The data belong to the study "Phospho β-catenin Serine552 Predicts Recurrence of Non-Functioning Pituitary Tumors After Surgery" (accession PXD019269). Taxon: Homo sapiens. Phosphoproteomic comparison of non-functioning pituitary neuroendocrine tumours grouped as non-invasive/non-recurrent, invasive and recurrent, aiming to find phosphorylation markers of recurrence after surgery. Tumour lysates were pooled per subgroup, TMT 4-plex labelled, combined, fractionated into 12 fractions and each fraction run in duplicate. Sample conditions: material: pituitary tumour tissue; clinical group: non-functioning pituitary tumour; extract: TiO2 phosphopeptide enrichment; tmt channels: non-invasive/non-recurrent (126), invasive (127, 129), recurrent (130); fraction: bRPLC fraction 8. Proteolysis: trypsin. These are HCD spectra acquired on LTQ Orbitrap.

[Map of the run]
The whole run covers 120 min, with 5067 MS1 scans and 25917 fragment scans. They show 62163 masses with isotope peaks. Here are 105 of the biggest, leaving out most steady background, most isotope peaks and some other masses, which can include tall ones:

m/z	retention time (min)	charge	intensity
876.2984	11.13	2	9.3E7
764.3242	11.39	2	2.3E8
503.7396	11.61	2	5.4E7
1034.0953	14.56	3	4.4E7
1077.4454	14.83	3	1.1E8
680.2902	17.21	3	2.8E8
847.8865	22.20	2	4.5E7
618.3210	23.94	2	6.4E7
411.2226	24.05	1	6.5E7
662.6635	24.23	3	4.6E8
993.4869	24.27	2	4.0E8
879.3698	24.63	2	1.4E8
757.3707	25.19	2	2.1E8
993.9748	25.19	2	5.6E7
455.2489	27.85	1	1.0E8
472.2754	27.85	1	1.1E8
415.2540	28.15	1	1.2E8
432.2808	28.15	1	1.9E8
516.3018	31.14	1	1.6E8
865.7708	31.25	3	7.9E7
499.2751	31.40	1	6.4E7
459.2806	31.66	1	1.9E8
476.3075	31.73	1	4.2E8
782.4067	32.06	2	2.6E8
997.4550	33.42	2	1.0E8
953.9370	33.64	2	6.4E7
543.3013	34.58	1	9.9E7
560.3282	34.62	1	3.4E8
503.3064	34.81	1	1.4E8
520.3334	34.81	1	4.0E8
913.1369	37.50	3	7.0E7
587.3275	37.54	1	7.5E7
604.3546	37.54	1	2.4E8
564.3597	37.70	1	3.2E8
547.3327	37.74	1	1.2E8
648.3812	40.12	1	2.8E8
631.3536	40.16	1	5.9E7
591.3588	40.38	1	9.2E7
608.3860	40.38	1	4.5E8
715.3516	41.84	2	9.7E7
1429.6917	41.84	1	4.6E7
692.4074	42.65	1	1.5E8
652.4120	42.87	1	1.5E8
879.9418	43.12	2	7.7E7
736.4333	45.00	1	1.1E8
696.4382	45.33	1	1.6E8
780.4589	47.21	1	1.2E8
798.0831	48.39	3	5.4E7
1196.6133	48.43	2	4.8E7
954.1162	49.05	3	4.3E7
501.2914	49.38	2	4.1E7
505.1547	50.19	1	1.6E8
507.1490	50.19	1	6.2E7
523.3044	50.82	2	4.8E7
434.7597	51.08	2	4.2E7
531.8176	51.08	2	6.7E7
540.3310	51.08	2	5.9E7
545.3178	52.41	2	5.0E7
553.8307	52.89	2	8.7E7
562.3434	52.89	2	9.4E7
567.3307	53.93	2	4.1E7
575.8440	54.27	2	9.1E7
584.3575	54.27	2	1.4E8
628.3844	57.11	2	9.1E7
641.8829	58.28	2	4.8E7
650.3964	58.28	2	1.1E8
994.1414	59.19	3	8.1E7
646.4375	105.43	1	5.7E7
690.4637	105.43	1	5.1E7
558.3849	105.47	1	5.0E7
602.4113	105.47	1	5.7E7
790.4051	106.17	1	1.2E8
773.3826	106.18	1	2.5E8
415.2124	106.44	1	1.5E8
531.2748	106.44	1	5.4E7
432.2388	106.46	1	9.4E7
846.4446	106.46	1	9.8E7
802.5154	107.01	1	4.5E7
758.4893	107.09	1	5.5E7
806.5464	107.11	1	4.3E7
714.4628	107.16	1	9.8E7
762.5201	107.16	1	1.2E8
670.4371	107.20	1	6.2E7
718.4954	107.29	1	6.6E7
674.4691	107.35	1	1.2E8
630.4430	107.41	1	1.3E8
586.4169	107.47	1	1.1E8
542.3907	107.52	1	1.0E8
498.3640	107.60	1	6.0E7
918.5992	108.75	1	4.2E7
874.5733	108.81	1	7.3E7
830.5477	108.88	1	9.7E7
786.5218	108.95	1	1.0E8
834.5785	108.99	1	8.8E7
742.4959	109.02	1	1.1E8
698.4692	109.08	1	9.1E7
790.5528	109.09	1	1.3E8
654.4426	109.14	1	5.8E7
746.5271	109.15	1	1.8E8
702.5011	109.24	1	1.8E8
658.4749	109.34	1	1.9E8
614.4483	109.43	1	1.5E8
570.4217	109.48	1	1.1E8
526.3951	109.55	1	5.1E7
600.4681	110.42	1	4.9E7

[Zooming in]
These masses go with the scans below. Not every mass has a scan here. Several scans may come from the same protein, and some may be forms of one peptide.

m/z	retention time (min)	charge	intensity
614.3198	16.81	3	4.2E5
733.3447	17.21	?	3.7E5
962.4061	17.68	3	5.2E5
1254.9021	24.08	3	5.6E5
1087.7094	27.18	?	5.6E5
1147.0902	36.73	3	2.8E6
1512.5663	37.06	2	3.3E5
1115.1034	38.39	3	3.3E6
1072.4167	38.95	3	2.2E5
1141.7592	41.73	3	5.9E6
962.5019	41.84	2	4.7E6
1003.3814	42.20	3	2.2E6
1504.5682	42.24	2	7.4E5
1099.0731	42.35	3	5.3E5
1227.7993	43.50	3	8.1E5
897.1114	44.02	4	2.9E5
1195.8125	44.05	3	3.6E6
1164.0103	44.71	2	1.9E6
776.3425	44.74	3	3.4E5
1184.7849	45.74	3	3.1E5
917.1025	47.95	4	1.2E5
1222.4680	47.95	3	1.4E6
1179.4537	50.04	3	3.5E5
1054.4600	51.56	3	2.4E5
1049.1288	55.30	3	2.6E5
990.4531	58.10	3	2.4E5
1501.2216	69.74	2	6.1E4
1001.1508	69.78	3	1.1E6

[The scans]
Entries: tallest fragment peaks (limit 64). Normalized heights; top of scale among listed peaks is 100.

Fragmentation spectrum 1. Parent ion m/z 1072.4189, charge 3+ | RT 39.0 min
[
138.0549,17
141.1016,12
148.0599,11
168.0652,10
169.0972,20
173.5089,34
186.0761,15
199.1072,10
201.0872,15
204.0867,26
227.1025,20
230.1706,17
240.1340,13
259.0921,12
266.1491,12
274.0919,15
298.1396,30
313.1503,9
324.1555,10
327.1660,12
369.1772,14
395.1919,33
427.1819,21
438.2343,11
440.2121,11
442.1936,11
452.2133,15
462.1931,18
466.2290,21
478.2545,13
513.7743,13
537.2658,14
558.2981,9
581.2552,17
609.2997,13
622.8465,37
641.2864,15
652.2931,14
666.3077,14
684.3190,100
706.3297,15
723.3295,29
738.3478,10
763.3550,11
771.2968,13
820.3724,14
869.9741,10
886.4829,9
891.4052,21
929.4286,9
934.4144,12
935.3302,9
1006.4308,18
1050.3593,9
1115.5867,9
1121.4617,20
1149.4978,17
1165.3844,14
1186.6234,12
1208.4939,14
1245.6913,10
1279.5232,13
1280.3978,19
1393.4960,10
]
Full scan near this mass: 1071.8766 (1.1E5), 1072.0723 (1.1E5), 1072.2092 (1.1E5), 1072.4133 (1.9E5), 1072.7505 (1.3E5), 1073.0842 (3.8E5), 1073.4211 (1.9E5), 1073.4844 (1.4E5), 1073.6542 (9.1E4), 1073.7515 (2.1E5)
Assigned peaks: {"462.1931": "y4", "935.3302": "y8", "1050.3593": "y9", "1165.3844": "y10", "1280.3978": "y11", "1393.4960": "y12", "706.3297": "b4", "763.3550": "b5", "820.3724": "b6", "891.4052": "b7", "1006.4308": "b8", "1121.4617": "b9", "1208.4939": "b10", "1279.5232": "b11", "230.1706": "tag ion"}
Interpretation: [TMT6plex]-MESEGGADDSAEEGDLLDDDDNEDRGDD
Estimated confidence: almost certain

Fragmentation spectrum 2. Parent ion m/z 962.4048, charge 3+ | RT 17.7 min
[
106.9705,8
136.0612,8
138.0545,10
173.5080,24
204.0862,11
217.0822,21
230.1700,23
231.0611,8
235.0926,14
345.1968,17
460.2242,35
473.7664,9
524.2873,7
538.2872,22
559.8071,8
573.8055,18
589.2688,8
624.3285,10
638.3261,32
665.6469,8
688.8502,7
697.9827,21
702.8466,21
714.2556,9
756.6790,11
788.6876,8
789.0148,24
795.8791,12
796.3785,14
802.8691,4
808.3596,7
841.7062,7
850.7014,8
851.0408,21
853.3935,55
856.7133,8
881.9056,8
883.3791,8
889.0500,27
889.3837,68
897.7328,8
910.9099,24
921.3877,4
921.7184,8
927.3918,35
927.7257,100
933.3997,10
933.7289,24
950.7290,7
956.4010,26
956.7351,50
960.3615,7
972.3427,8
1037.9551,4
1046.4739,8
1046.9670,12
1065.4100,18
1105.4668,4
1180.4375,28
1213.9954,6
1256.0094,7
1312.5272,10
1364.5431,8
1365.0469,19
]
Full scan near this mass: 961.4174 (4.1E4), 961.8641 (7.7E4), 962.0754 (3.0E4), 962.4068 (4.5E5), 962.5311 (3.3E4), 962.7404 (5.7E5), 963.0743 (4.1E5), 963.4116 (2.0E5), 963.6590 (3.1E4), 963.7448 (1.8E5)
Assigned peaks: {"1065.4100": "y10", "1180.4375": "y11", "345.1968": "b1", "460.2242": "b2", "589.2688": "b3", "473.7664": "b4++", "538.2872": "b5++", "573.8055": "b6++", "638.3261": "b7++", "702.8466": "b8++", "795.8791": "b10++", "853.3935": "b11++", "910.9099": "b12++", "1046.4739": "b14++", "1037.9551": "b14-NH3++", "956.4010": "parent-H2O+++", "956.7351": "parent-NH3+++", "230.1700": "tag ion", "796.3785": "b10++ 13C", "1046.9670": "b14++ 13C"}
Interpretation: [TMT6plex]-DDEK[TMT6plex]EAEEGEDDRDSANGEDDS
Estimated confidence: almost certain

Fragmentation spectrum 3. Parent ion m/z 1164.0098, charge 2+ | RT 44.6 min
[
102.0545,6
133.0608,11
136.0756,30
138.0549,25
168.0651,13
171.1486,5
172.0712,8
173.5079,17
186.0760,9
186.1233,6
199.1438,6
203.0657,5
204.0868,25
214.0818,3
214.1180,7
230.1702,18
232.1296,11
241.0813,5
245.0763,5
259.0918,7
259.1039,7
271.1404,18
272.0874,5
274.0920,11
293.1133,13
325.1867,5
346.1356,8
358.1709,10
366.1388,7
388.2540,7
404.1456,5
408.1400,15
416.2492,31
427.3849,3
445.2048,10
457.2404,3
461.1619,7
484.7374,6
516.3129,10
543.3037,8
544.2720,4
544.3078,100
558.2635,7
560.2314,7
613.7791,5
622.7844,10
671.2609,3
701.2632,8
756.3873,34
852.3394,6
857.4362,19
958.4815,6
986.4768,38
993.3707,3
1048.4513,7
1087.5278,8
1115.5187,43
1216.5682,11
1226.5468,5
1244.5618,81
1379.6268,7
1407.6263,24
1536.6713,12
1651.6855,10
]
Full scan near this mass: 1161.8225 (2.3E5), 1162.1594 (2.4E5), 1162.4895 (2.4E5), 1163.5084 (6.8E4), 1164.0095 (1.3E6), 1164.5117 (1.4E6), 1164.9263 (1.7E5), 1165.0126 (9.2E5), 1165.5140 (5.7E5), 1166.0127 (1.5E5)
Assigned peaks: {"133.0608": "y1", "232.1296": "y2", "416.2492": "b1", "544.3078": "b2", "756.3873": "b4", "857.4362": "b5", "986.4768": "b6", "1115.5187": "b7", "1244.5618": "b8", "1407.6263": "b9", "1536.6713": "b10", "1651.6855": "b11", "214.1180": "y2-H2O", "1226.5468": "b8-H2O", "388.2540": "a1", "516.3129": "a2", "958.4815": "a6", "1087.5278": "a7", "1216.5682": "a8", "1379.6268": "a9", "171.1486": "VV-CO internal", "172.0712": "GN internal", "199.1438": "VV internal", "203.0657": "DS internal", "241.0813": "EE-H2O internal", "245.0763": "ED internal", "259.0918": "EE internal", "259.1039": "SGN internal", "271.1404": "GNV internal", "293.1133": "EY internal", "346.1356": "SSGN internal", "358.1709": "SGNV internal", "408.1400": "YED internal", "701.2632": "PDTEEE internal", "102.0545": "imm E", "136.0756": "imm Y", "230.1702": "tag ion"}
Interpretation: [TMT6plex]-WQPDTEEEYEDSSGNVVN
Estimated confidence: almost certain

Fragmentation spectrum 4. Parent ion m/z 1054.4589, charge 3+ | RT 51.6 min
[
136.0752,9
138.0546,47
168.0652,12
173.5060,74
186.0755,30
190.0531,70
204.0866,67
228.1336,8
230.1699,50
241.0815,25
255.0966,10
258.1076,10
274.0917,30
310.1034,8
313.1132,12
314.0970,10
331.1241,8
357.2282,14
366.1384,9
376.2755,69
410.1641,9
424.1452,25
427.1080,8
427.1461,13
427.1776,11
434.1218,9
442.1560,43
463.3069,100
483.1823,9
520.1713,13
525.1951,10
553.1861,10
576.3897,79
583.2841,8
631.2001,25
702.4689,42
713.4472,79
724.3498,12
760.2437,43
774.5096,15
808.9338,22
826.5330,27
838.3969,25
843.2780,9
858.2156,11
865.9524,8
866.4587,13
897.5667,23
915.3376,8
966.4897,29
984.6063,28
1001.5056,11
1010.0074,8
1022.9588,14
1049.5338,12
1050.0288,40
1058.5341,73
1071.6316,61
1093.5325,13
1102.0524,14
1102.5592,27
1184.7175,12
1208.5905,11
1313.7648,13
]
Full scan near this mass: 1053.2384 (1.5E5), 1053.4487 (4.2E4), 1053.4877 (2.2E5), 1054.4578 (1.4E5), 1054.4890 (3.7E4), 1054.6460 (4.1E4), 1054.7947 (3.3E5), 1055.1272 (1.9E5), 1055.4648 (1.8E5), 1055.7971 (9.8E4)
Assigned peaks: {"376.2755": "y1", "463.3069": "y2", "576.3897": "y3", "713.4472": "y4", "357.2282": "y4++", "826.5330": "y5", "897.5667": "y6", "984.6063": "y7", "1071.6316": "y8", "1184.7175": "y9", "1313.7648": "y10", "808.9338": "y13++", "865.9524": "y14++", "966.4897": "y16++", "1010.0074": "y17++", "1058.5341": "y18++", "1102.0524": "y19++", "190.0531": "b1", "434.1218": "b3", "858.2156": "b6", "1001.5056": "y17-NH3++", "1049.5338": "y18-H2O++", "1050.0288": "y18-NH3++", "1093.5325": "y19-NH3++", "1208.5905": "y21-NH3++", "255.0966": "b2-CH4SO", "631.2001": "b5-H3PO4", "760.2437": "b6-H3PO4", "258.1076": "QE internal", "230.1699": "tag ion", "866.4587": "y14++ 13C", "1102.5592": "y19++ 13C"}
Interpretation: [Acetyl]-M[Oxidation]EDS[Phospho]QETSPSSNNSSEELSSALHLSK[TMT6plex]
Estimated confidence: highly likely

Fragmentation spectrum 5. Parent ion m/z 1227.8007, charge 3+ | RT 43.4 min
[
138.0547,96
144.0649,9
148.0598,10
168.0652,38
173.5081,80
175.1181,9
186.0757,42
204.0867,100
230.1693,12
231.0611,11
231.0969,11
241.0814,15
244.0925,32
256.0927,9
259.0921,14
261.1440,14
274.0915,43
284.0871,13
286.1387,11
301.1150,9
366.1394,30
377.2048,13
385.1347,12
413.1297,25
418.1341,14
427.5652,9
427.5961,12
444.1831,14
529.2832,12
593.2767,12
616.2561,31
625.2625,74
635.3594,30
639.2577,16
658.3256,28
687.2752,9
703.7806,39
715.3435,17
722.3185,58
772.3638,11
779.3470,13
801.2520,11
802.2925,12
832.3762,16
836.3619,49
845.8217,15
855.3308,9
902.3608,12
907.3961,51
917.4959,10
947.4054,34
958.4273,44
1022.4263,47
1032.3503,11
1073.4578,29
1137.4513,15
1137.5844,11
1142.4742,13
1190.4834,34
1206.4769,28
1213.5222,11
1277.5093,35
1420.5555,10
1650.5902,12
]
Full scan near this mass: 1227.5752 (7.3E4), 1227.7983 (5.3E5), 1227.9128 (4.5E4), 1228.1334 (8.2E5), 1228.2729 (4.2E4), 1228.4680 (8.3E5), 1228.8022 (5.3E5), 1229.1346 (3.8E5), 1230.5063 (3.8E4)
Assigned peaks: {"148.0598": "y1", "261.1440": "y2", "832.3762": "y7", "947.4054": "y8", "1190.4834": "y10", "1650.5902": "y14", "377.2048": "b1", "593.2767": "b3", "722.3185": "b4", "779.3470": "b5", "836.3619": "b6", "907.3961": "b7", "1022.4263": "b8", "1137.4513": "b9", "529.2832": "b3-CH4SO", "658.3256": "b4-CH4SO", "715.3435": "b5-CH4SO", "772.3638": "b6-CH4SO", "958.4273": "b8-CH4SO", "1073.4578": "b9-CH4SO", "1206.4769": "b10-H3PO4", "1277.5093": "b11-H3PO4", "244.0925": "EGG internal", "286.1387": "GDL internal", "301.1150": "GGAD internal", "444.1831": "DRGD internal", "230.1693": "tag ion"}
Interpretation: [TMT6plex]-M[Oxidation]ESEGGADDS[Phospho]AEEGDLLDDDDNEDRGDDQLE
Estimated confidence: almost certain

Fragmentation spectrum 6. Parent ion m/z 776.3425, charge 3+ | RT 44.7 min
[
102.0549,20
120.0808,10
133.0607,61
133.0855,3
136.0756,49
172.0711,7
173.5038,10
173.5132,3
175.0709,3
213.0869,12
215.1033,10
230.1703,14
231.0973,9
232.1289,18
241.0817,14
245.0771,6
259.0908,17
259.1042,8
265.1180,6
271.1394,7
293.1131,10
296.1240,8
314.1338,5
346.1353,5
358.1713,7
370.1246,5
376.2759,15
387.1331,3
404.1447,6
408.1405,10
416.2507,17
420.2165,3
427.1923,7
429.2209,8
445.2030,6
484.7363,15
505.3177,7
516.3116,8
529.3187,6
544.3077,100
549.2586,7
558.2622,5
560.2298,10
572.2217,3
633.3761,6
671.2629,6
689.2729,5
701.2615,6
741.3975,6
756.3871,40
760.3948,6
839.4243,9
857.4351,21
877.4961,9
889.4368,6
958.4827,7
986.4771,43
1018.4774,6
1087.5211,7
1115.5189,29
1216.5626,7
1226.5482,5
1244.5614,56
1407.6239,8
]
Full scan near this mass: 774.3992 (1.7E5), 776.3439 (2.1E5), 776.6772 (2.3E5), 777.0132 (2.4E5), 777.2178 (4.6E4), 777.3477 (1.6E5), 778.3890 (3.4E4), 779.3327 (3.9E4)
Same neutral mass as scan 3, at another charge and at about the same time. The peaks in common include that scan's b4, b5, b6, b7, b8, b9, y1 and y2.
Assigned peaks: {"133.0607": "y1", "232.1289": "y2", "416.2507": "b1", "544.3077": "b2", "756.3871": "b4", "857.4351": "b5", "986.4771": "b6", "1115.5189": "b7", "1244.5614": "b8", "1407.6239": "b9", "215.1033": "y2-NH3", "839.4243": "b5-H2O", "1226.5482": "b8-H2O", "516.3116": "a2", "958.4827": "a6", "1087.5211": "a7", "1216.5626": "a8", "172.0711": "GN internal", "175.0709": "SS internal", "213.0869": "PD internal", "231.0973": "TE internal", "241.0817": "EE-H2O internal", "245.0771": "ED internal", "259.0908": "EE internal", "259.1042": "SGN internal", "265.1180": "EY-CO internal", "271.1394": "GNV internal", "293.1131": "EY internal", "296.1240": "PDT-H2O internal", "314.1338": "PDT internal", "346.1353": "SSGN internal", "358.1713": "SGNV internal", "408.1405": "YED internal", "572.2217": "PDTEE internal", "701.2615": "PDTEEE internal", "102.0549": "imm E", "136.0756": "imm Y", "230.1703": "tag ion"}
Interpretation: [TMT6plex]-WQPDTEEEYEDSSGNVVN
Estimated confidence: almost certain

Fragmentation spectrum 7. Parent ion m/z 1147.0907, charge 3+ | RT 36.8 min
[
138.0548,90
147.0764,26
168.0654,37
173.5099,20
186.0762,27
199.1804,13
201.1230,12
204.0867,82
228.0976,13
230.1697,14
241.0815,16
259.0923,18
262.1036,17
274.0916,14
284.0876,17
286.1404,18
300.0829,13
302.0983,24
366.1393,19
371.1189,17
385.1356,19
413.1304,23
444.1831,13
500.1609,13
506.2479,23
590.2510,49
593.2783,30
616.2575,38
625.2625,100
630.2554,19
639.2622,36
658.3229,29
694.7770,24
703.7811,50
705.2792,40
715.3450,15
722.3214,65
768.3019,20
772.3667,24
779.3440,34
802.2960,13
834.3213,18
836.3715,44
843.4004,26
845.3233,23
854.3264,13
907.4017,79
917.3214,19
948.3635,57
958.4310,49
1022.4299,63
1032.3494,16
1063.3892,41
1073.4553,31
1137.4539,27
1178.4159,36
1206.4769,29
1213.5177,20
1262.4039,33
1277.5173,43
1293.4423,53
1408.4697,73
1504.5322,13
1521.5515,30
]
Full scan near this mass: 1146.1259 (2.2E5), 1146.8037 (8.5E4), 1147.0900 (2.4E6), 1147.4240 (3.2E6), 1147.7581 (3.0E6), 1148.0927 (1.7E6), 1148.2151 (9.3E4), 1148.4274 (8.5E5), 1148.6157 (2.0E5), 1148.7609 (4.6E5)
Compared with scan 5, this peptide measures about 242.13 Da lighter. The peaks in common include scan 5's b3, b4, b5, b6, b7, b8 and b9. Shifted by that mass: that scan's y7 to 590.2510 (y5 here), y8 to 705.2792 (y6 here), y10 to 948.3635 (y8 here), y14 to 1408.4697 (y12 here).
Assigned peaks: {"147.0764": "y1", "262.1036": "y2", "590.2510": "y5", "705.2792": "y6", "834.3213": "y7", "948.3635": "y8", "1063.3892": "y9", "1178.4159": "y10", "1293.4423": "y11", "1408.4697": "y12", "1521.5515": "y13", "506.2479": "b2", "593.2783": "b3", "722.3214": "b4", "779.3440": "b5", "836.3715": "b6", "907.4017": "b7", "1022.4299": "b8", "1137.4539": "b9", "1504.5322": "b12", "658.3229": "b4-CH4SO", "715.3450": "b5-CH4SO", "772.3667": "b6-CH4SO", "843.4004": "b7-CH4SO", "958.4310": "b8-CH4SO", "1073.4553": "b9-CH4SO", "1206.4769": "b10-H3PO4", "1277.5173": "b11-H3PO4", "241.0815": "EE-H2O internal", "259.0923": "EE internal", "286.1404": "GDL internal", "302.0983": "ADD internal", "444.1831": "DRGD internal", "230.1697": "tag ion"}
Interpretation: [TMT6plex]-M[Oxidation]ESEGGADDS[Phospho]AEEGDLLDDDDNEDRGDDQ
Estimated confidence: almost certain

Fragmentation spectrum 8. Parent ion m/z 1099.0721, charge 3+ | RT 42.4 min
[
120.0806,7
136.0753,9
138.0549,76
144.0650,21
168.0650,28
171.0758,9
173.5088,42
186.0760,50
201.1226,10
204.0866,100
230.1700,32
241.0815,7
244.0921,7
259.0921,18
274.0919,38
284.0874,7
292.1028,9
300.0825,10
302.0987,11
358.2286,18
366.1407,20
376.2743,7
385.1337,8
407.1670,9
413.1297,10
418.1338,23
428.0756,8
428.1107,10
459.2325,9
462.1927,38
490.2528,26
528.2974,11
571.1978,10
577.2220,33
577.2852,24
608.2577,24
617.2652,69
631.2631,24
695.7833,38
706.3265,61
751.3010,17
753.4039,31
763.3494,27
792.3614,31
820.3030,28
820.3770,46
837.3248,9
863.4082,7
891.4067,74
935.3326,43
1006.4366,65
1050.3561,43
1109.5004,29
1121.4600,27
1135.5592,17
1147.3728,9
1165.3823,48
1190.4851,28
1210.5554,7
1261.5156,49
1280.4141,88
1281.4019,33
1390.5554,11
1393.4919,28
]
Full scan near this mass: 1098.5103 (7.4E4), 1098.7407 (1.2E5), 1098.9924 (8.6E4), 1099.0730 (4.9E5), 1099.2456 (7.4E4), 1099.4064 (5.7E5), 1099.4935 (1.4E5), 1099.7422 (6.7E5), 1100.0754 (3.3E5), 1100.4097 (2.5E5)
Relative to scan 1, this peptide measures about 79.96 Da heavier. Recurring here: that scan's b8, b9, y4, y8, y9, y10, y11 and y12.
Assigned peaks: {"462.1927": "y4", "577.2220": "y5", "820.3030": "y7", "935.3326": "y8", "1050.3561": "y9", "1165.3823": "y10", "1280.4141": "y11", "1393.4919": "y12", "490.2528": "b2", "577.2852": "b3", "706.3265": "b4", "763.3494": "b5", "820.3770": "b6", "891.4067": "b7", "1006.4366": "b8", "1121.4600": "b9", "1147.3728": "y10-H2O", "1190.4851": "b10-H3PO4", "1261.5156": "b11-H3PO4", "1390.5554": "b12-H3PO4", "863.4082": "a7", "241.0815": "EE-H2O internal", "244.0921": "NE internal", "259.0921": "EE internal", "302.0987": "ADD internal", "230.1700": "tag ion"}
Interpretation: [TMT6plex]-MESEGGADDS[Phospho]AEEGDLLDDDDNEDRGDD
Estimated confidence: almost certain

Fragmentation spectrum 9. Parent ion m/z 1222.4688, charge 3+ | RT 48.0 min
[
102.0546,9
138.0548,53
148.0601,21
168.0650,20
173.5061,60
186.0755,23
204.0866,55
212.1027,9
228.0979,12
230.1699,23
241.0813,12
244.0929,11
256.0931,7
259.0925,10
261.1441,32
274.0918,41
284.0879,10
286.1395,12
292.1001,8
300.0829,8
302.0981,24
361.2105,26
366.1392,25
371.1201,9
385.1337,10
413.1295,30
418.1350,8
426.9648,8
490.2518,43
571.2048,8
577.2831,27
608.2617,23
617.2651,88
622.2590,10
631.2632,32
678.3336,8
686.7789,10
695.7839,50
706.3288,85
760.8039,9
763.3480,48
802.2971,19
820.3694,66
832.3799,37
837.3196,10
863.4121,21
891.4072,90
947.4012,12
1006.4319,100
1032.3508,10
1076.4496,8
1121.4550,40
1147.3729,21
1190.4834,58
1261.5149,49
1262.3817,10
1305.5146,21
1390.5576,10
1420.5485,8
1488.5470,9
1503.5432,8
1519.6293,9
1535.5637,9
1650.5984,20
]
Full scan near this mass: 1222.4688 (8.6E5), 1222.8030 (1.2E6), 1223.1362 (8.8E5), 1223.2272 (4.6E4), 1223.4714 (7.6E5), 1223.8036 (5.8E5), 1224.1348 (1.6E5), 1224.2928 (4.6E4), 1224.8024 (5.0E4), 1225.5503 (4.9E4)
Compared with scan 5, this peptide measures about 16.00 Da lighter. The peaks in common include that scan's y1, y2, y7, y8, y10 and y14. Shifted by that mass: scan 5's b1 to 361.2105, b3 to 577.2831, b4 to 706.3288, b5 to 763.3480, b6 to 820.3694.
Assigned peaks: {"148.0601": "y1", "261.1441": "y2", "832.3799": "y7", "947.4012": "y8", "1076.4496": "y9", "1190.4834": "y10", "1305.5146": "y11", "1420.5485": "y12", "1535.5637": "y13", "1650.5984": "y14", "361.2105": "b1", "490.2518": "b2", "577.2831": "b3", "706.3288": "b4", "763.3480": "b5", "820.3694": "b6", "891.4072": "b7", "1006.4319": "b8", "1121.4550": "b9", "1488.5470": "b12", "1261.5149": "b11-H3PO4", "1390.5576": "b12-H3PO4", "678.3336": "a4", "863.4121": "a7", "241.0813": "EE-H2O internal", "244.0929": "NE internal", "259.0925": "EE internal", "286.1395": "GDL internal", "302.0981": "ADD internal", "102.0546": "imm E", "230.1699": "tag ion"}
Interpretation: [TMT6plex]-MESEGGADDS[Phospho]AEEGDLLDDDDNEDRGDDQLE
Estimated confidence: almost certain

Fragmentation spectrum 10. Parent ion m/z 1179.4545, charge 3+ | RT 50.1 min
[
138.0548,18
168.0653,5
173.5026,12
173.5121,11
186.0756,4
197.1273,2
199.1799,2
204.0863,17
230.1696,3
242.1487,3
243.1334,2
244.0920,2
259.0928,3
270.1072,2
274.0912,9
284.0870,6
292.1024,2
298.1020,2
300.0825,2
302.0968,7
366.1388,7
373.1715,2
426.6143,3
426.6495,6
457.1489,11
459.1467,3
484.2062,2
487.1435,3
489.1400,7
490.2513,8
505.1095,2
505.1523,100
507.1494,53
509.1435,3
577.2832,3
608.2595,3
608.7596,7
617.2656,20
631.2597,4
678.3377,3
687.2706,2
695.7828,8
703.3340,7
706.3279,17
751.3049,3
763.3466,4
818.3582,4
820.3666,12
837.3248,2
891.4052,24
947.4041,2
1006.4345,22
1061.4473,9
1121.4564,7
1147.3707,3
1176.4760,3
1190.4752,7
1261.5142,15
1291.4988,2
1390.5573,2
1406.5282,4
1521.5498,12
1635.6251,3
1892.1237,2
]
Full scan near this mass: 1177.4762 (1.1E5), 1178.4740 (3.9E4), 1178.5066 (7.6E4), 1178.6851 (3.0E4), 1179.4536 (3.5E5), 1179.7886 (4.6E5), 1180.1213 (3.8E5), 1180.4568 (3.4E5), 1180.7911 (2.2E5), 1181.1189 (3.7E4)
Relative to scan 9, this peptide measures about 129.04 Da lighter. The peaks in common include scan 9's b2, b3, b4, b5, b6, b7, b8 and b9. Moved by the same mass: scan 9's y7 to 703.3340 (y6 here), y8 to 818.3582 (y7 here), y9 to 947.4041 (y8 here), y10 to 1061.4473 (y9 here), y11 to 1176.4760 (y10 here).
Assigned peaks: {"703.3340": "y6", "818.3582": "y7", "947.4041": "y8", "1061.4473": "y9", "1176.4760": "y10", "1291.4988": "y11", "1406.5282": "y12", "1521.5498": "y13", "490.2513": "b2", "577.2832": "b3", "706.3279": "b4", "763.3466": "b5", "820.3666": "b6", "891.4052": "b7", "1006.4345": "b8", "1121.4564": "b9", "242.1487": "y2-H2O", "243.1334": "y2-NH3", "1190.4752": "b10-H3PO4", "1261.5142": "b11-H3PO4", "1390.5573": "b12-H3PO4", "244.0920": "EGG internal", "302.0968": "ADD internal", "230.1696": "tag ion"}
Interpretation: [TMT6plex]-MESEGGADDS[Phospho]AEEGDLLDDDDNEDRGDDQL
Estimated confidence: almost certain

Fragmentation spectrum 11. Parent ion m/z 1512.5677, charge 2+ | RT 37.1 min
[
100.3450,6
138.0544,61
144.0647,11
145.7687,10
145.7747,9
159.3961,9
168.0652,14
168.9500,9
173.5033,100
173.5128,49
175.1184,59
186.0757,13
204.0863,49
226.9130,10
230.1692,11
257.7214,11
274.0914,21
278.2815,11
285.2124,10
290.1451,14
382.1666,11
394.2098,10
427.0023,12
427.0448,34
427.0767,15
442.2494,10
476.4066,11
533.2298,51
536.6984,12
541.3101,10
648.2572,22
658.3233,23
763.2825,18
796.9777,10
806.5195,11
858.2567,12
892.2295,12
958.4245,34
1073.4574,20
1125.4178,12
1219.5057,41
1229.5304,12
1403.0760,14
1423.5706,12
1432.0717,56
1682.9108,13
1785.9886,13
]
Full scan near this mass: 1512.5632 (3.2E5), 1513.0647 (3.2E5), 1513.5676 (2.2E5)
Relative to scan 7, this peptide measures about 415.13 Da lighter. Shifted by that mass: that scan's y5 to 175.1184 (y1 here), y6 to 290.1451 (y2 here), y8 to 533.2298 (y4 here), y9 to 648.2572 (y5 here), y10 to 763.2825 (y6 here).
Assigned peaks: {"175.1184": "y1", "290.1451": "y2", "533.2298": "y4", "648.2572": "y5", "763.2825": "y6", "1219.5057": "y10", "442.2494": "b2-CH4SO", "230.1692": "tag ion"}
Interpretation: [TMT6plex]-M[Oxidation]ES[Phospho]EGGADDSAEEGDLLDDDDNEDR
Estimated confidence: more likely than not
Other candidates: [TMT6plex]-M[Oxidation]ESEGGADDS[Phospho]AEEGDLLDDDDNEDR (less likely)
The peaks do not settle the modification site.

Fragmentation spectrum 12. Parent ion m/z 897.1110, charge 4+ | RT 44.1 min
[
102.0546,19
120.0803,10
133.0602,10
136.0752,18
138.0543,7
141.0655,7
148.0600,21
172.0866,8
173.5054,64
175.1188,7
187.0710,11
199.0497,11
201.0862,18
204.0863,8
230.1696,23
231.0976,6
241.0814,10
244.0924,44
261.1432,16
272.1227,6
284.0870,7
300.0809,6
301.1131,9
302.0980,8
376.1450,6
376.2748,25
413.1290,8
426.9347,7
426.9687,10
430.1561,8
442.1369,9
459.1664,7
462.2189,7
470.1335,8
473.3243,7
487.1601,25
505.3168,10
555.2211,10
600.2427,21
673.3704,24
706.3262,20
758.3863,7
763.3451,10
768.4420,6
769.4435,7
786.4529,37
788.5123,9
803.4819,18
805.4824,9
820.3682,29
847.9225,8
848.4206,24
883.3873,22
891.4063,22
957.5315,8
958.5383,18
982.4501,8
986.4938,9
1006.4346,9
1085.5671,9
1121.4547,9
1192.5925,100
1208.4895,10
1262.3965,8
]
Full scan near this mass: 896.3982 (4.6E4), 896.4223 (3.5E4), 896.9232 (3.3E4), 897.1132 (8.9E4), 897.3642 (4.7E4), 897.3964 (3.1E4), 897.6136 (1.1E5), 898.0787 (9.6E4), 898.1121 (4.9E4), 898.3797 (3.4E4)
Against scan 9, the neutral mass is about 79.97 Da lighter. Shared peaks include that scan's b4, b5, b6, b7, b8, b9, y1 and y2.
Assigned peaks: {"148.0600": "y1", "261.1432": "y2", "706.3262": "b4", "763.3451": "b5", "820.3682": "b6", "891.4063": "b7", "1006.4346": "b8", "1121.4547": "b9", "1208.4895": "b10", "102.0546": "imm E", "230.1696": "tag ion"}
Interpretation: [TMT6plex]-MESEGGADDSAEEGDLLDDDDNEDRGDDQLE
Estimated confidence: highly likely

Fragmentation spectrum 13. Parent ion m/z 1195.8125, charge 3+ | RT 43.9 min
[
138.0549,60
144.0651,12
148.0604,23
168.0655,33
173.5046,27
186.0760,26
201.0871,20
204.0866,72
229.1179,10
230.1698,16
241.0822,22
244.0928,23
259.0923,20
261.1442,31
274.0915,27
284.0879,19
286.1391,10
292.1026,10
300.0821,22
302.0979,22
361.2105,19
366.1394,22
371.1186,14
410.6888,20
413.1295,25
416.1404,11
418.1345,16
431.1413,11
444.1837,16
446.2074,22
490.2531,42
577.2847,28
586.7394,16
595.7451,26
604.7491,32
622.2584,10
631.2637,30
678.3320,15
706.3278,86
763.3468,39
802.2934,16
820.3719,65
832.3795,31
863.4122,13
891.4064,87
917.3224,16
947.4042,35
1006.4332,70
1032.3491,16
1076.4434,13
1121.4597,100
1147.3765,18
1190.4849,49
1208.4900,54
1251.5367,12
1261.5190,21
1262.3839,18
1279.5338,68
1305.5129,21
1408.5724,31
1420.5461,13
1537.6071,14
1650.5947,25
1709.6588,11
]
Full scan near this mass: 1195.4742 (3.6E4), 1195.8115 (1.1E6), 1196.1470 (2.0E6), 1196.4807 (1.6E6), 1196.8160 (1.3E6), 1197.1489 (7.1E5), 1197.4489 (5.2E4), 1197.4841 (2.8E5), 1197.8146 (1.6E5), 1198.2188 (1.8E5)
Same neutral mass as scan 12, at another charge and at about the same time. Shared peaks include that scan's b5, b6, b7, b8, b9, b10, y1 and y2.
Assigned peaks: {"148.0604": "y1", "261.1442": "y2", "832.3795": "y7", "947.4042": "y8", "1076.4434": "y9", "1190.4849": "y10", "595.7451": "y10++", "1305.5129": "y11", "1420.5461": "y12", "1650.5947": "y14", "361.2105": "b1", "490.2531": "b2", "577.2847": "b3", "706.3278": "b4", "763.3468": "b5", "820.3719": "b6", "891.4064": "b7", "1006.4332": "b8", "1121.4597": "b9", "1208.4900": "b10", "1279.5338": "b11", "1408.5724": "b12", "1537.6071": "b13", "1709.6588": "b15", "586.7394": "y10-H2O++", "1261.5190": "b11-H2O", "678.3320": "a4", "863.4122": "a7", "1251.5367": "a11", "201.0871": "AE internal", "229.1179": "DL internal", "241.0822": "EE-H2O internal", "244.0928": "NE internal", "259.0923": "EE internal", "286.1391": "GDL internal", "302.0979": "ADD internal", "416.1404": "GDDQ internal", "431.1413": "EEGD internal", "444.1837": "DRGD internal", "230.1698": "tag ion"}
Interpretation: [TMT6plex]-MESEGGADDSAEEGDLLDDDDNEDRGDDQLE
Estimated confidence: almost certain

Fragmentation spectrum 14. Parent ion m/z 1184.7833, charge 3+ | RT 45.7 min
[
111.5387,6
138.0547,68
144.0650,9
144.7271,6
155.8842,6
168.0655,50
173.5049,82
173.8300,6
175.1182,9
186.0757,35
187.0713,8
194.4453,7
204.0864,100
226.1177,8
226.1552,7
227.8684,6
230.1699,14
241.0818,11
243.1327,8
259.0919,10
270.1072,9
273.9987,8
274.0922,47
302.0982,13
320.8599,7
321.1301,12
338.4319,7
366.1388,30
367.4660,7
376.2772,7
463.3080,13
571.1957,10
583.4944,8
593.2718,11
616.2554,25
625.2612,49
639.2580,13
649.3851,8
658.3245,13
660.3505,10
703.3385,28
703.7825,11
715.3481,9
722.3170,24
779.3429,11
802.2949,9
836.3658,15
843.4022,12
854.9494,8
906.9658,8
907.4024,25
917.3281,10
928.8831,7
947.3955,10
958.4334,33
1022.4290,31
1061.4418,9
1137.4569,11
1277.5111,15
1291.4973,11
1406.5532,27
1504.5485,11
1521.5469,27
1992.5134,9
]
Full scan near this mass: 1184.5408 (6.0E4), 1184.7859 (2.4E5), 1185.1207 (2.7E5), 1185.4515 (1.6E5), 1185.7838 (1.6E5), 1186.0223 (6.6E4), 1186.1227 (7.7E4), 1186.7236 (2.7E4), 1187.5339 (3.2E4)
Against scan 10, this peptide measures about 15.99 Da heavier. Recurring here: scan 10's y6, y8, y9, y11, y12 and y13. Moved by the same mass: that scan's b3 to 593.2718, b4 to 722.3170, b5 to 779.3429, b6 to 836.3658, b7 to 907.4024.
Assigned peaks: {"703.3385": "y6", "947.3955": "y8", "1061.4418": "y9", "1291.4973": "y11", "1406.5532": "y12", "703.7825": "y12++", "1521.5469": "y13", "593.2718": "b3", "722.3170": "b4", "779.3429": "b5", "836.3658": "b6", "907.4024": "b7", "1022.4290": "b8", "1137.4569": "b9", "1504.5485": "b12", "243.1327": "y2-NH3", "658.3245": "b4-CH4SO", "715.3481": "b5-CH4SO", "843.4022": "b7-CH4SO", "958.4334": "b8-CH4SO", "1277.5111": "b11-H3PO4", "302.0982": "ADD internal", "230.1699": "tag ion"}
Interpretation: [TMT6plex]-M[Oxidation]ESEGGADDS[Phospho]AEEGDLLDDDDNEDRGDDQL
Estimated confidence: almost certain

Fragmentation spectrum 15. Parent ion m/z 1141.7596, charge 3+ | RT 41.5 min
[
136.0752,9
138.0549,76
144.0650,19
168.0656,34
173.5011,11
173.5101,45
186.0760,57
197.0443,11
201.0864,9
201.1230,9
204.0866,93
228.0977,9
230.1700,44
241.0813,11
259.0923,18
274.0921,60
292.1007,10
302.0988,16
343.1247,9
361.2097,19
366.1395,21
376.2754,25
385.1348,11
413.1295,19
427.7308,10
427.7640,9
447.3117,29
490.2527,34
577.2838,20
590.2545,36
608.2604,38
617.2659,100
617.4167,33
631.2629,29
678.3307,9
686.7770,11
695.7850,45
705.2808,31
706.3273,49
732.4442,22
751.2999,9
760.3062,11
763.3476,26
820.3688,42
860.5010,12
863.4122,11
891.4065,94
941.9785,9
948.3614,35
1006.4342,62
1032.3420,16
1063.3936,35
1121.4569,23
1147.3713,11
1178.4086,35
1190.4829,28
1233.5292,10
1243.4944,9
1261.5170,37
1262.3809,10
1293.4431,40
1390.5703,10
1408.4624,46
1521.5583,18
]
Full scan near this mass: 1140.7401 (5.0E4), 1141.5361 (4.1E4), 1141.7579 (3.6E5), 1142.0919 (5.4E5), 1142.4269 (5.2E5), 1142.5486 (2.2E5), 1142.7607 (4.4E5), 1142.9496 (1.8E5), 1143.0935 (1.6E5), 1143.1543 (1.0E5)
Relative to scan 7, this peptide measures about 15.99 Da lighter. The peaks in common include that scan's y5, y6, y8, y9, y10, y11, y12 and y13. Shifted by that mass: scan 7's b2 to 490.2527, b3 to 577.2838, b4 to 706.3273, b5 to 763.3476, b6 to 820.3688.
Assigned peaks: {"590.2545": "y5", "705.2808": "y6", "948.3614": "y8", "1063.3936": "y9", "1178.4086": "y10", "1293.4431": "y11", "1408.4624": "y12", "1521.5583": "y13", "361.2097": "b1", "490.2527": "b2", "577.2838": "b3", "706.3273": "b4", "763.3476": "b5", "820.3688": "b6", "891.4065": "b7", "1006.4342": "b8", "1121.4569": "b9", "1190.4829": "b10-H3PO4", "1261.5170": "b11-H3PO4", "1390.5703": "b12-H3PO4", "678.3307": "a4", "863.4122": "a7", "201.0864": "AE internal", "241.0813": "EE-H2O internal", "259.0923": "EE internal", "302.0988": "ADD internal", "230.1700": "tag ion"}
Interpretation: [TMT6plex]-MESEGGADDS[Phospho]AEEGDLLDDDDNEDRGDDQ
Estimated confidence: almost certain

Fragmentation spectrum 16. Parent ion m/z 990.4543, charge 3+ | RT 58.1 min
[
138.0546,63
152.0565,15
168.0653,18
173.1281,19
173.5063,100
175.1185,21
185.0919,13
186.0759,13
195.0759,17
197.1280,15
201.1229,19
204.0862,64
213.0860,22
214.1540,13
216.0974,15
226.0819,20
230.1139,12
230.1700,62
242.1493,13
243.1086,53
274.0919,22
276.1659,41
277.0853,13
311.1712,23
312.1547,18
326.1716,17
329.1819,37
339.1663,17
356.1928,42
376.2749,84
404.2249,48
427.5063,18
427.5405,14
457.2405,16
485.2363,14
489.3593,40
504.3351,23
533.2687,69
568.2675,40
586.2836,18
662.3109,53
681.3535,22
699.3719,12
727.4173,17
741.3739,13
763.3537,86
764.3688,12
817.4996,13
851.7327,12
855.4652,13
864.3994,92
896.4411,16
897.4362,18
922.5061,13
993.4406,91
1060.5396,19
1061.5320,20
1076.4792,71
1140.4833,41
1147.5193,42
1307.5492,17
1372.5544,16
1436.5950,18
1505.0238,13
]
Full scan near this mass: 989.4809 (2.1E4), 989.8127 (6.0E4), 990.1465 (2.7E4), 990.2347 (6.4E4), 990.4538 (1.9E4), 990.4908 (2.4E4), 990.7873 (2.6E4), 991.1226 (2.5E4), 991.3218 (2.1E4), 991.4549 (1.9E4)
Assigned peaks: {"175.1185": "y1", "276.1659": "y2", "404.2249": "y3", "533.2687": "y4", "662.3109": "y5", "763.3537": "y6", "864.3994": "y7", "993.4406": "y8", "1140.4833": "y9", "586.2836": "b5", "699.3719": "b6", "1076.4792": "y9-CH4SO", "1147.5193": "y10-CH4SO", "1307.5492": "y11-CH4SO", "1436.5950": "y12-CH4SO", "213.0860": "b2-H2O", "326.1716": "b3-H2O", "568.2675": "b5-H2O", "681.3535": "b6-H2O", "896.4411": "b8-H2O", "897.4362": "b8-NH3", "311.1712": "TLN-H2O internal", "329.1819": "TLN internal", "356.1928": "LNQ internal", "457.2405": "TLNQ internal"}
Interpretation: ETLNQLQSLQNSLEC[Carbamidomethyl]AM[Oxidation]ETTEEQTR
Estimated confidence: highly likely

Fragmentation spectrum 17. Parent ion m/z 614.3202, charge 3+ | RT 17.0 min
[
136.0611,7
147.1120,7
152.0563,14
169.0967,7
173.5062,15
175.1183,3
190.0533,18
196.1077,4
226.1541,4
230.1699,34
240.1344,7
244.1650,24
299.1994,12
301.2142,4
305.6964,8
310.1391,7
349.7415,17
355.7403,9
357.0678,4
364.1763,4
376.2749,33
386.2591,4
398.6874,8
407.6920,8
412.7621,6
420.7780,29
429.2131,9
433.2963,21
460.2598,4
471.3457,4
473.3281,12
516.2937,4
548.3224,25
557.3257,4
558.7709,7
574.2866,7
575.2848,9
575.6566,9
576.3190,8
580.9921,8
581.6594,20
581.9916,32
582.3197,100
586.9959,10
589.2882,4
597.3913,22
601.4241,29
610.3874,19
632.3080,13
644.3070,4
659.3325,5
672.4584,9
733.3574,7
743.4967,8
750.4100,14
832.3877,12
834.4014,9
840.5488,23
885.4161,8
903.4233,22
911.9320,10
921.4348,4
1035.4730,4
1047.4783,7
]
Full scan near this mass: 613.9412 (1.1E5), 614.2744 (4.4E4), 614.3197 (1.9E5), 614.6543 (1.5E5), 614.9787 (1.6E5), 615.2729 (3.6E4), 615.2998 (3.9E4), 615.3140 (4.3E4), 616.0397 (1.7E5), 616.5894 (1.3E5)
Assigned peaks: none made
Interpretation: unknown

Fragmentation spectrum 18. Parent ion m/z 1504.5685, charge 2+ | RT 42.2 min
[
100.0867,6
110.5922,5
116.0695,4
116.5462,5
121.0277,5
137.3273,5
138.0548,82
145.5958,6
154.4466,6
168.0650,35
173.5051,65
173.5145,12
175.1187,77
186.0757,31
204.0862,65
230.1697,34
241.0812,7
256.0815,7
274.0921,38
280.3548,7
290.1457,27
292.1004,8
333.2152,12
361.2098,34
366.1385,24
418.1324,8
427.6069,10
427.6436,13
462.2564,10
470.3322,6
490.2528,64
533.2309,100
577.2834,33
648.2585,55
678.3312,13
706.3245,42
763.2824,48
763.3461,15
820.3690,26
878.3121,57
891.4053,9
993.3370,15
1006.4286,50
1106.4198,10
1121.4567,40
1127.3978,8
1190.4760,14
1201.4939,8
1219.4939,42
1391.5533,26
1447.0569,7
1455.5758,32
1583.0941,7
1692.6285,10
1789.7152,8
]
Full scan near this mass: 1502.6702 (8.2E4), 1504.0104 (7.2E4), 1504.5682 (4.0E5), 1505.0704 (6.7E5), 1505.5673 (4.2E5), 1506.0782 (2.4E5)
Against scan 8, the neutral mass is about 287.07 Da lighter. Shared peaks include scan 8's b2, b3, b4, b5, b6, b7, b8 and b9. Moved by the same mass: scan 8's y4 to 175.1187 (y1 here), y5 to 290.1457 (y2 here), y7 to 533.2309 (y4 here), y8 to 648.2585 (y5 here), y9 to 763.2824 (y6 here).
Assigned peaks: {"175.1187": "y1", "290.1457": "y2", "533.2309": "y4", "648.2585": "y5", "763.2824": "y6", "878.3121": "y7", "993.3370": "y8", "1106.4198": "y9", "1219.4939": "y10", "1391.5533": "y12", "361.2098": "b1", "490.2528": "b2", "577.2834": "b3", "706.3245": "b4", "763.3461": "b5", "820.3690": "b6", "891.4053": "b7", "1006.4286": "b8", "1121.4567": "b9", "1201.4939": "y10-H2O", "1190.4760": "b10-H3PO4", "333.2152": "a1", "462.2564": "a2", "678.3312": "a4", "1455.5758": "parent-H3PO4++", "230.1697": "tag ion"}
Interpretation: [TMT6plex]-MESEGGADDS[Phospho]AEEGDLLDDDDNEDR
Estimated confidence: almost certain

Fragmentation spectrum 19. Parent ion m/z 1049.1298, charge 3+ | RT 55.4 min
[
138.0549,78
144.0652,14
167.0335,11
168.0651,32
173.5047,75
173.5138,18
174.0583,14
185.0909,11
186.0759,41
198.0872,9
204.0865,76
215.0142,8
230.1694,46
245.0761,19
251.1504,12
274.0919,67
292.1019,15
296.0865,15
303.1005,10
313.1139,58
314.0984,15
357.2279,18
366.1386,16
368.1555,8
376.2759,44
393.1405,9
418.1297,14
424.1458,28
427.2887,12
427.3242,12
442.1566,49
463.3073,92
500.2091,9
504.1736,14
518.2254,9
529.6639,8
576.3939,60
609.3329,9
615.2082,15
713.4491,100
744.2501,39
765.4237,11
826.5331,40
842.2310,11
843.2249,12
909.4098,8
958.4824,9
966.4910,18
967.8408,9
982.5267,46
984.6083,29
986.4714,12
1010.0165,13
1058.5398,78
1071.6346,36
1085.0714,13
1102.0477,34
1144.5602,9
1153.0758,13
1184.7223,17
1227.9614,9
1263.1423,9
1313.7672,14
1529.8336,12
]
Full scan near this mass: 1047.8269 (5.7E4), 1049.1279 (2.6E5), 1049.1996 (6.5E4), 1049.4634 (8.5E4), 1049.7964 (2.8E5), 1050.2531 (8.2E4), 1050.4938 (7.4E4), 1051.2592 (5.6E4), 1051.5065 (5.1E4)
Compared with scan 4, this peptide measures about 15.99 Da lighter. Recurring here: scan 4's y7, y8, y9, y10, y16++, y17++, y18++ and y19++. Moved by the same mass: scan 4's b3 to 418.1297, b6 to 842.2310.
Assigned peaks: {"376.2759": "y1", "463.3073": "y2", "576.3939": "y3", "713.4491": "y4", "357.2279": "y4++", "826.5331": "y5", "984.6083": "y7", "1071.6346": "y8", "1184.7223": "y9", "1313.7672": "y10", "1529.8336": "y12", "765.4237": "y12++", "966.4910": "y16++", "1010.0165": "y17++", "1058.5398": "y18++", "1102.0477": "y19++", "174.0583": "b1", "303.1005": "b2", "418.1297": "b3", "842.2310": "b6", "615.2082": "b5-H3PO4", "744.2501": "b6-H3PO4", "185.0909": "SP internal", "245.0761": "ED internal", "251.1504": "LH internal", "500.2091": "PSSNN internal", "230.1694": "tag ion"}
Interpretation: [Acetyl]-MEDS[Phospho]QETSPSSNNSSEELSSALHLSK[TMT6plex]
Estimated confidence: highly likely

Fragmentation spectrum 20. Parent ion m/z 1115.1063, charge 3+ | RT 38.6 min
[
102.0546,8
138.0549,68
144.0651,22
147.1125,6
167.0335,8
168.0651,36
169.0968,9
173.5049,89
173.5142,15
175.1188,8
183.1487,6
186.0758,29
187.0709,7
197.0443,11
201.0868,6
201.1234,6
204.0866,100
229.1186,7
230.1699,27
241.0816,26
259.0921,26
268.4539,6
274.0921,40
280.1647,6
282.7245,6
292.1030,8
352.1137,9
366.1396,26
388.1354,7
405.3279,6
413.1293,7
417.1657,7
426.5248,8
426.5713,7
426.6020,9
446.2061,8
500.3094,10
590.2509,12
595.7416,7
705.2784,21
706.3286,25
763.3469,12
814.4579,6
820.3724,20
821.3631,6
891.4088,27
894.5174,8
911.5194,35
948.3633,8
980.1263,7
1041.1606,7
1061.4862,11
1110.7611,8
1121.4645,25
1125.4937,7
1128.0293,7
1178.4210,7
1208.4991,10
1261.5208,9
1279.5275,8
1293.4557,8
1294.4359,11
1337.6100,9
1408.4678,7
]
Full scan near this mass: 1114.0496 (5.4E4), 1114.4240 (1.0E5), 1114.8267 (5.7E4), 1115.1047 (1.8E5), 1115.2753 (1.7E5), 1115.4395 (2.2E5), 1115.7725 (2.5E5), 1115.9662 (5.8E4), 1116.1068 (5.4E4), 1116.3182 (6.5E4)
Relative to scan 15, the neutral mass is about 79.96 Da lighter. Recurring here: scan 15's b7, b9, y5, y6, y8, y10, y11 and y12.
Assigned peaks: {"590.2509": "y5", "705.2784": "y6", "948.3633": "y8", "1178.4210": "y10", "1293.4557": "y11", "1408.4678": "y12", "706.3286": "b4", "763.3469": "b5", "820.3724": "b6", "891.4088": "b7", "1121.4645": "b9", "1208.4991": "b10", "1279.5275": "b11", "1261.5208": "b11-H2O", "102.0546": "imm E", "230.1699": "tag ion"}
Interpretation: [TMT6plex]-MESEGGADDSAEEGDLLDDDDNEDRGDDQ
Estimated confidence: highly likely

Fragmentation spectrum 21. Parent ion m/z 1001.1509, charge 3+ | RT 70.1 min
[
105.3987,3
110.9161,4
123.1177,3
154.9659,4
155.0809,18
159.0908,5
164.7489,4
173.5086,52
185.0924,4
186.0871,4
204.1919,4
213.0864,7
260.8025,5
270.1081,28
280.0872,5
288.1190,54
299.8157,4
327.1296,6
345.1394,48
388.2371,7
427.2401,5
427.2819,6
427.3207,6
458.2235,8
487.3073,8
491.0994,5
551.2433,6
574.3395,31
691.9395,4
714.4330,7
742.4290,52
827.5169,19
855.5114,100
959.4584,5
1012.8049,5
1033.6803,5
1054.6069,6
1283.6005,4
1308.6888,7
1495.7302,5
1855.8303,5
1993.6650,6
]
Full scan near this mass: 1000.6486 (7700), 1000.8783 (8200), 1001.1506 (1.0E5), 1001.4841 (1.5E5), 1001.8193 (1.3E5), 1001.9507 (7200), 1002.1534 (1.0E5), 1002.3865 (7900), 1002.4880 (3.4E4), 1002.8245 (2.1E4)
Assigned peaks: {"288.1190": "y3", "345.1394": "y4", "458.2235": "y5", "388.2371": "b2", "487.3073": "b3", "574.3395": "b4", "742.4290": "b6", "855.5114": "b7", "270.1081": "y3-H2O", "327.1296": "y4-H2O", "1308.6888": "b12-H3PO4", "714.4330": "a6", "827.5169": "a7", "155.0809": "GP internal", "185.0924": "SP internal", "186.0871": "QG internal", "213.0864": "PD internal", "159.0908": "imm W"}
Interpretation: [TMT6plex]-GTVSPALPTGES[Phospho]PEWVQEQGALLGPDG
Estimated confidence: highly likely

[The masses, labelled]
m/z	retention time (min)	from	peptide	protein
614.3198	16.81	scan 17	unlabelled	-
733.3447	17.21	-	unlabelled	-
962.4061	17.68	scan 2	[TMT6plex]-DDEK[TMT6plex]EAEEGEDDRDSANGEDDS	HNRNPC
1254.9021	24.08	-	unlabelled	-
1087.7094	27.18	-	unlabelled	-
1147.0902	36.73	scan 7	[TMT6plex]-M[Oxidation]ESEGGADDS[Phospho]AEEGDLLDDDDNEDRGDDQ	HNRNPC
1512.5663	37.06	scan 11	[TMT6plex]-M[Oxidation]ES[Phospho]EGGADDSAEEGDLLDDDDNEDR (site uncertain)	HNRNPC
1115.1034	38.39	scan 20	[TMT6plex]-MESEGGADDSAEEGDLLDDDDNEDRGDDQ	HNRNPC
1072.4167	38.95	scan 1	[TMT6plex]-MESEGGADDSAEEGDLLDDDDNEDRGDD	HNRNPC
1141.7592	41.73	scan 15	[TMT6plex]-MESEGGADDS[Phospho]AEEGDLLDDDDNEDRGDDQ	HNRNPC
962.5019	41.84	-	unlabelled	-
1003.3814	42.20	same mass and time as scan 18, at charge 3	[TMT6plex]-MESEGGADDS[Phospho]AEEGDLLDDDDNEDR	HNRNPC
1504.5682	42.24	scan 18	[TMT6plex]-MESEGGADDS[Phospho]AEEGDLLDDDDNEDR	HNRNPC
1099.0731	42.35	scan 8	[TMT6plex]-MESEGGADDS[Phospho]AEEGDLLDDDDNEDRGDD	HNRNPC
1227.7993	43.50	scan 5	[TMT6plex]-M[Oxidation]ESEGGADDS[Phospho]AEEGDLLDDDDNEDRGDDQLE	HNRNPC
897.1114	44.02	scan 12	[TMT6plex]-MESEGGADDSAEEGDLLDDDDNEDRGDDQLE	HNRNPC
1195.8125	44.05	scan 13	[TMT6plex]-MESEGGADDSAEEGDLLDDDDNEDRGDDQLE	HNRNPC
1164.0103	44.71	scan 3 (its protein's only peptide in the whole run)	[TMT6plex]-WQPDTEEEYEDSSGNVVN	SF3A3 (rests on one peptide)
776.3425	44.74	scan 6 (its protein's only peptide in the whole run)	[TMT6plex]-WQPDTEEEYEDSSGNVVN	SF3A3 (rests on one peptide)
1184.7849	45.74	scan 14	[TMT6plex]-M[Oxidation]ESEGGADDS[Phospho]AEEGDLLDDDDNEDRGDDQL	HNRNPC
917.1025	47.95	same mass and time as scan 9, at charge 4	[TMT6plex]-MESEGGADDS[Phospho]AEEGDLLDDDDNEDRGDDQLE	HNRNPC
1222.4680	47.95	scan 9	[TMT6plex]-MESEGGADDS[Phospho]AEEGDLLDDDDNEDRGDDQLE	HNRNPC
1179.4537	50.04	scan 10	[TMT6plex]-MESEGGADDS[Phospho]AEEGDLLDDDDNEDRGDDQL	HNRNPC
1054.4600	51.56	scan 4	[Acetyl]-M[Oxidation]EDS[Phospho]QETSPSSNNSSEELSSALHLSK[TMT6plex]	NECAB1
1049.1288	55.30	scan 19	[Acetyl]-MEDS[Phospho]QETSPSSNNSSEELSSALHLSK[TMT6plex]	NECAB1
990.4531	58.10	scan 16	ETLNQLQSLQNSLEC[Carbamidomethyl]AM[Oxidation]ETTEEQTR	NECAB1
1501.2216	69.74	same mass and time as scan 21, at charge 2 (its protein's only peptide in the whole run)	[TMT6plex]-GTVSPALPTGES[Phospho]PEWVQEQGALLGPDG	ZNF358 (rests on one peptide)
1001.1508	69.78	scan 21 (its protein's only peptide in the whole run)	[TMT6plex]-GTVSPALPTGES[Phospho]PEWVQEQGALLGPDG	ZNF358 (rests on one peptide)

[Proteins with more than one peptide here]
- Scans 1, 2, 5, 7, 8, 9, 10, 11, 12, 13, 14, 15, 18 and 20: 6 peptides of Heterogeneous nuclear ribonucleoproteins C1/C2 (HNRNPC, P07910). These scans cover residues 251-281 and 285-306 of its 306 residues.
- Scans 4, 16 and 19: 2 peptides of N-terminal EF-hand calcium-binding protein 1 (NECAB1, Q8N987). These scans cover residues 1-26 and 138-162 of its 351 residues.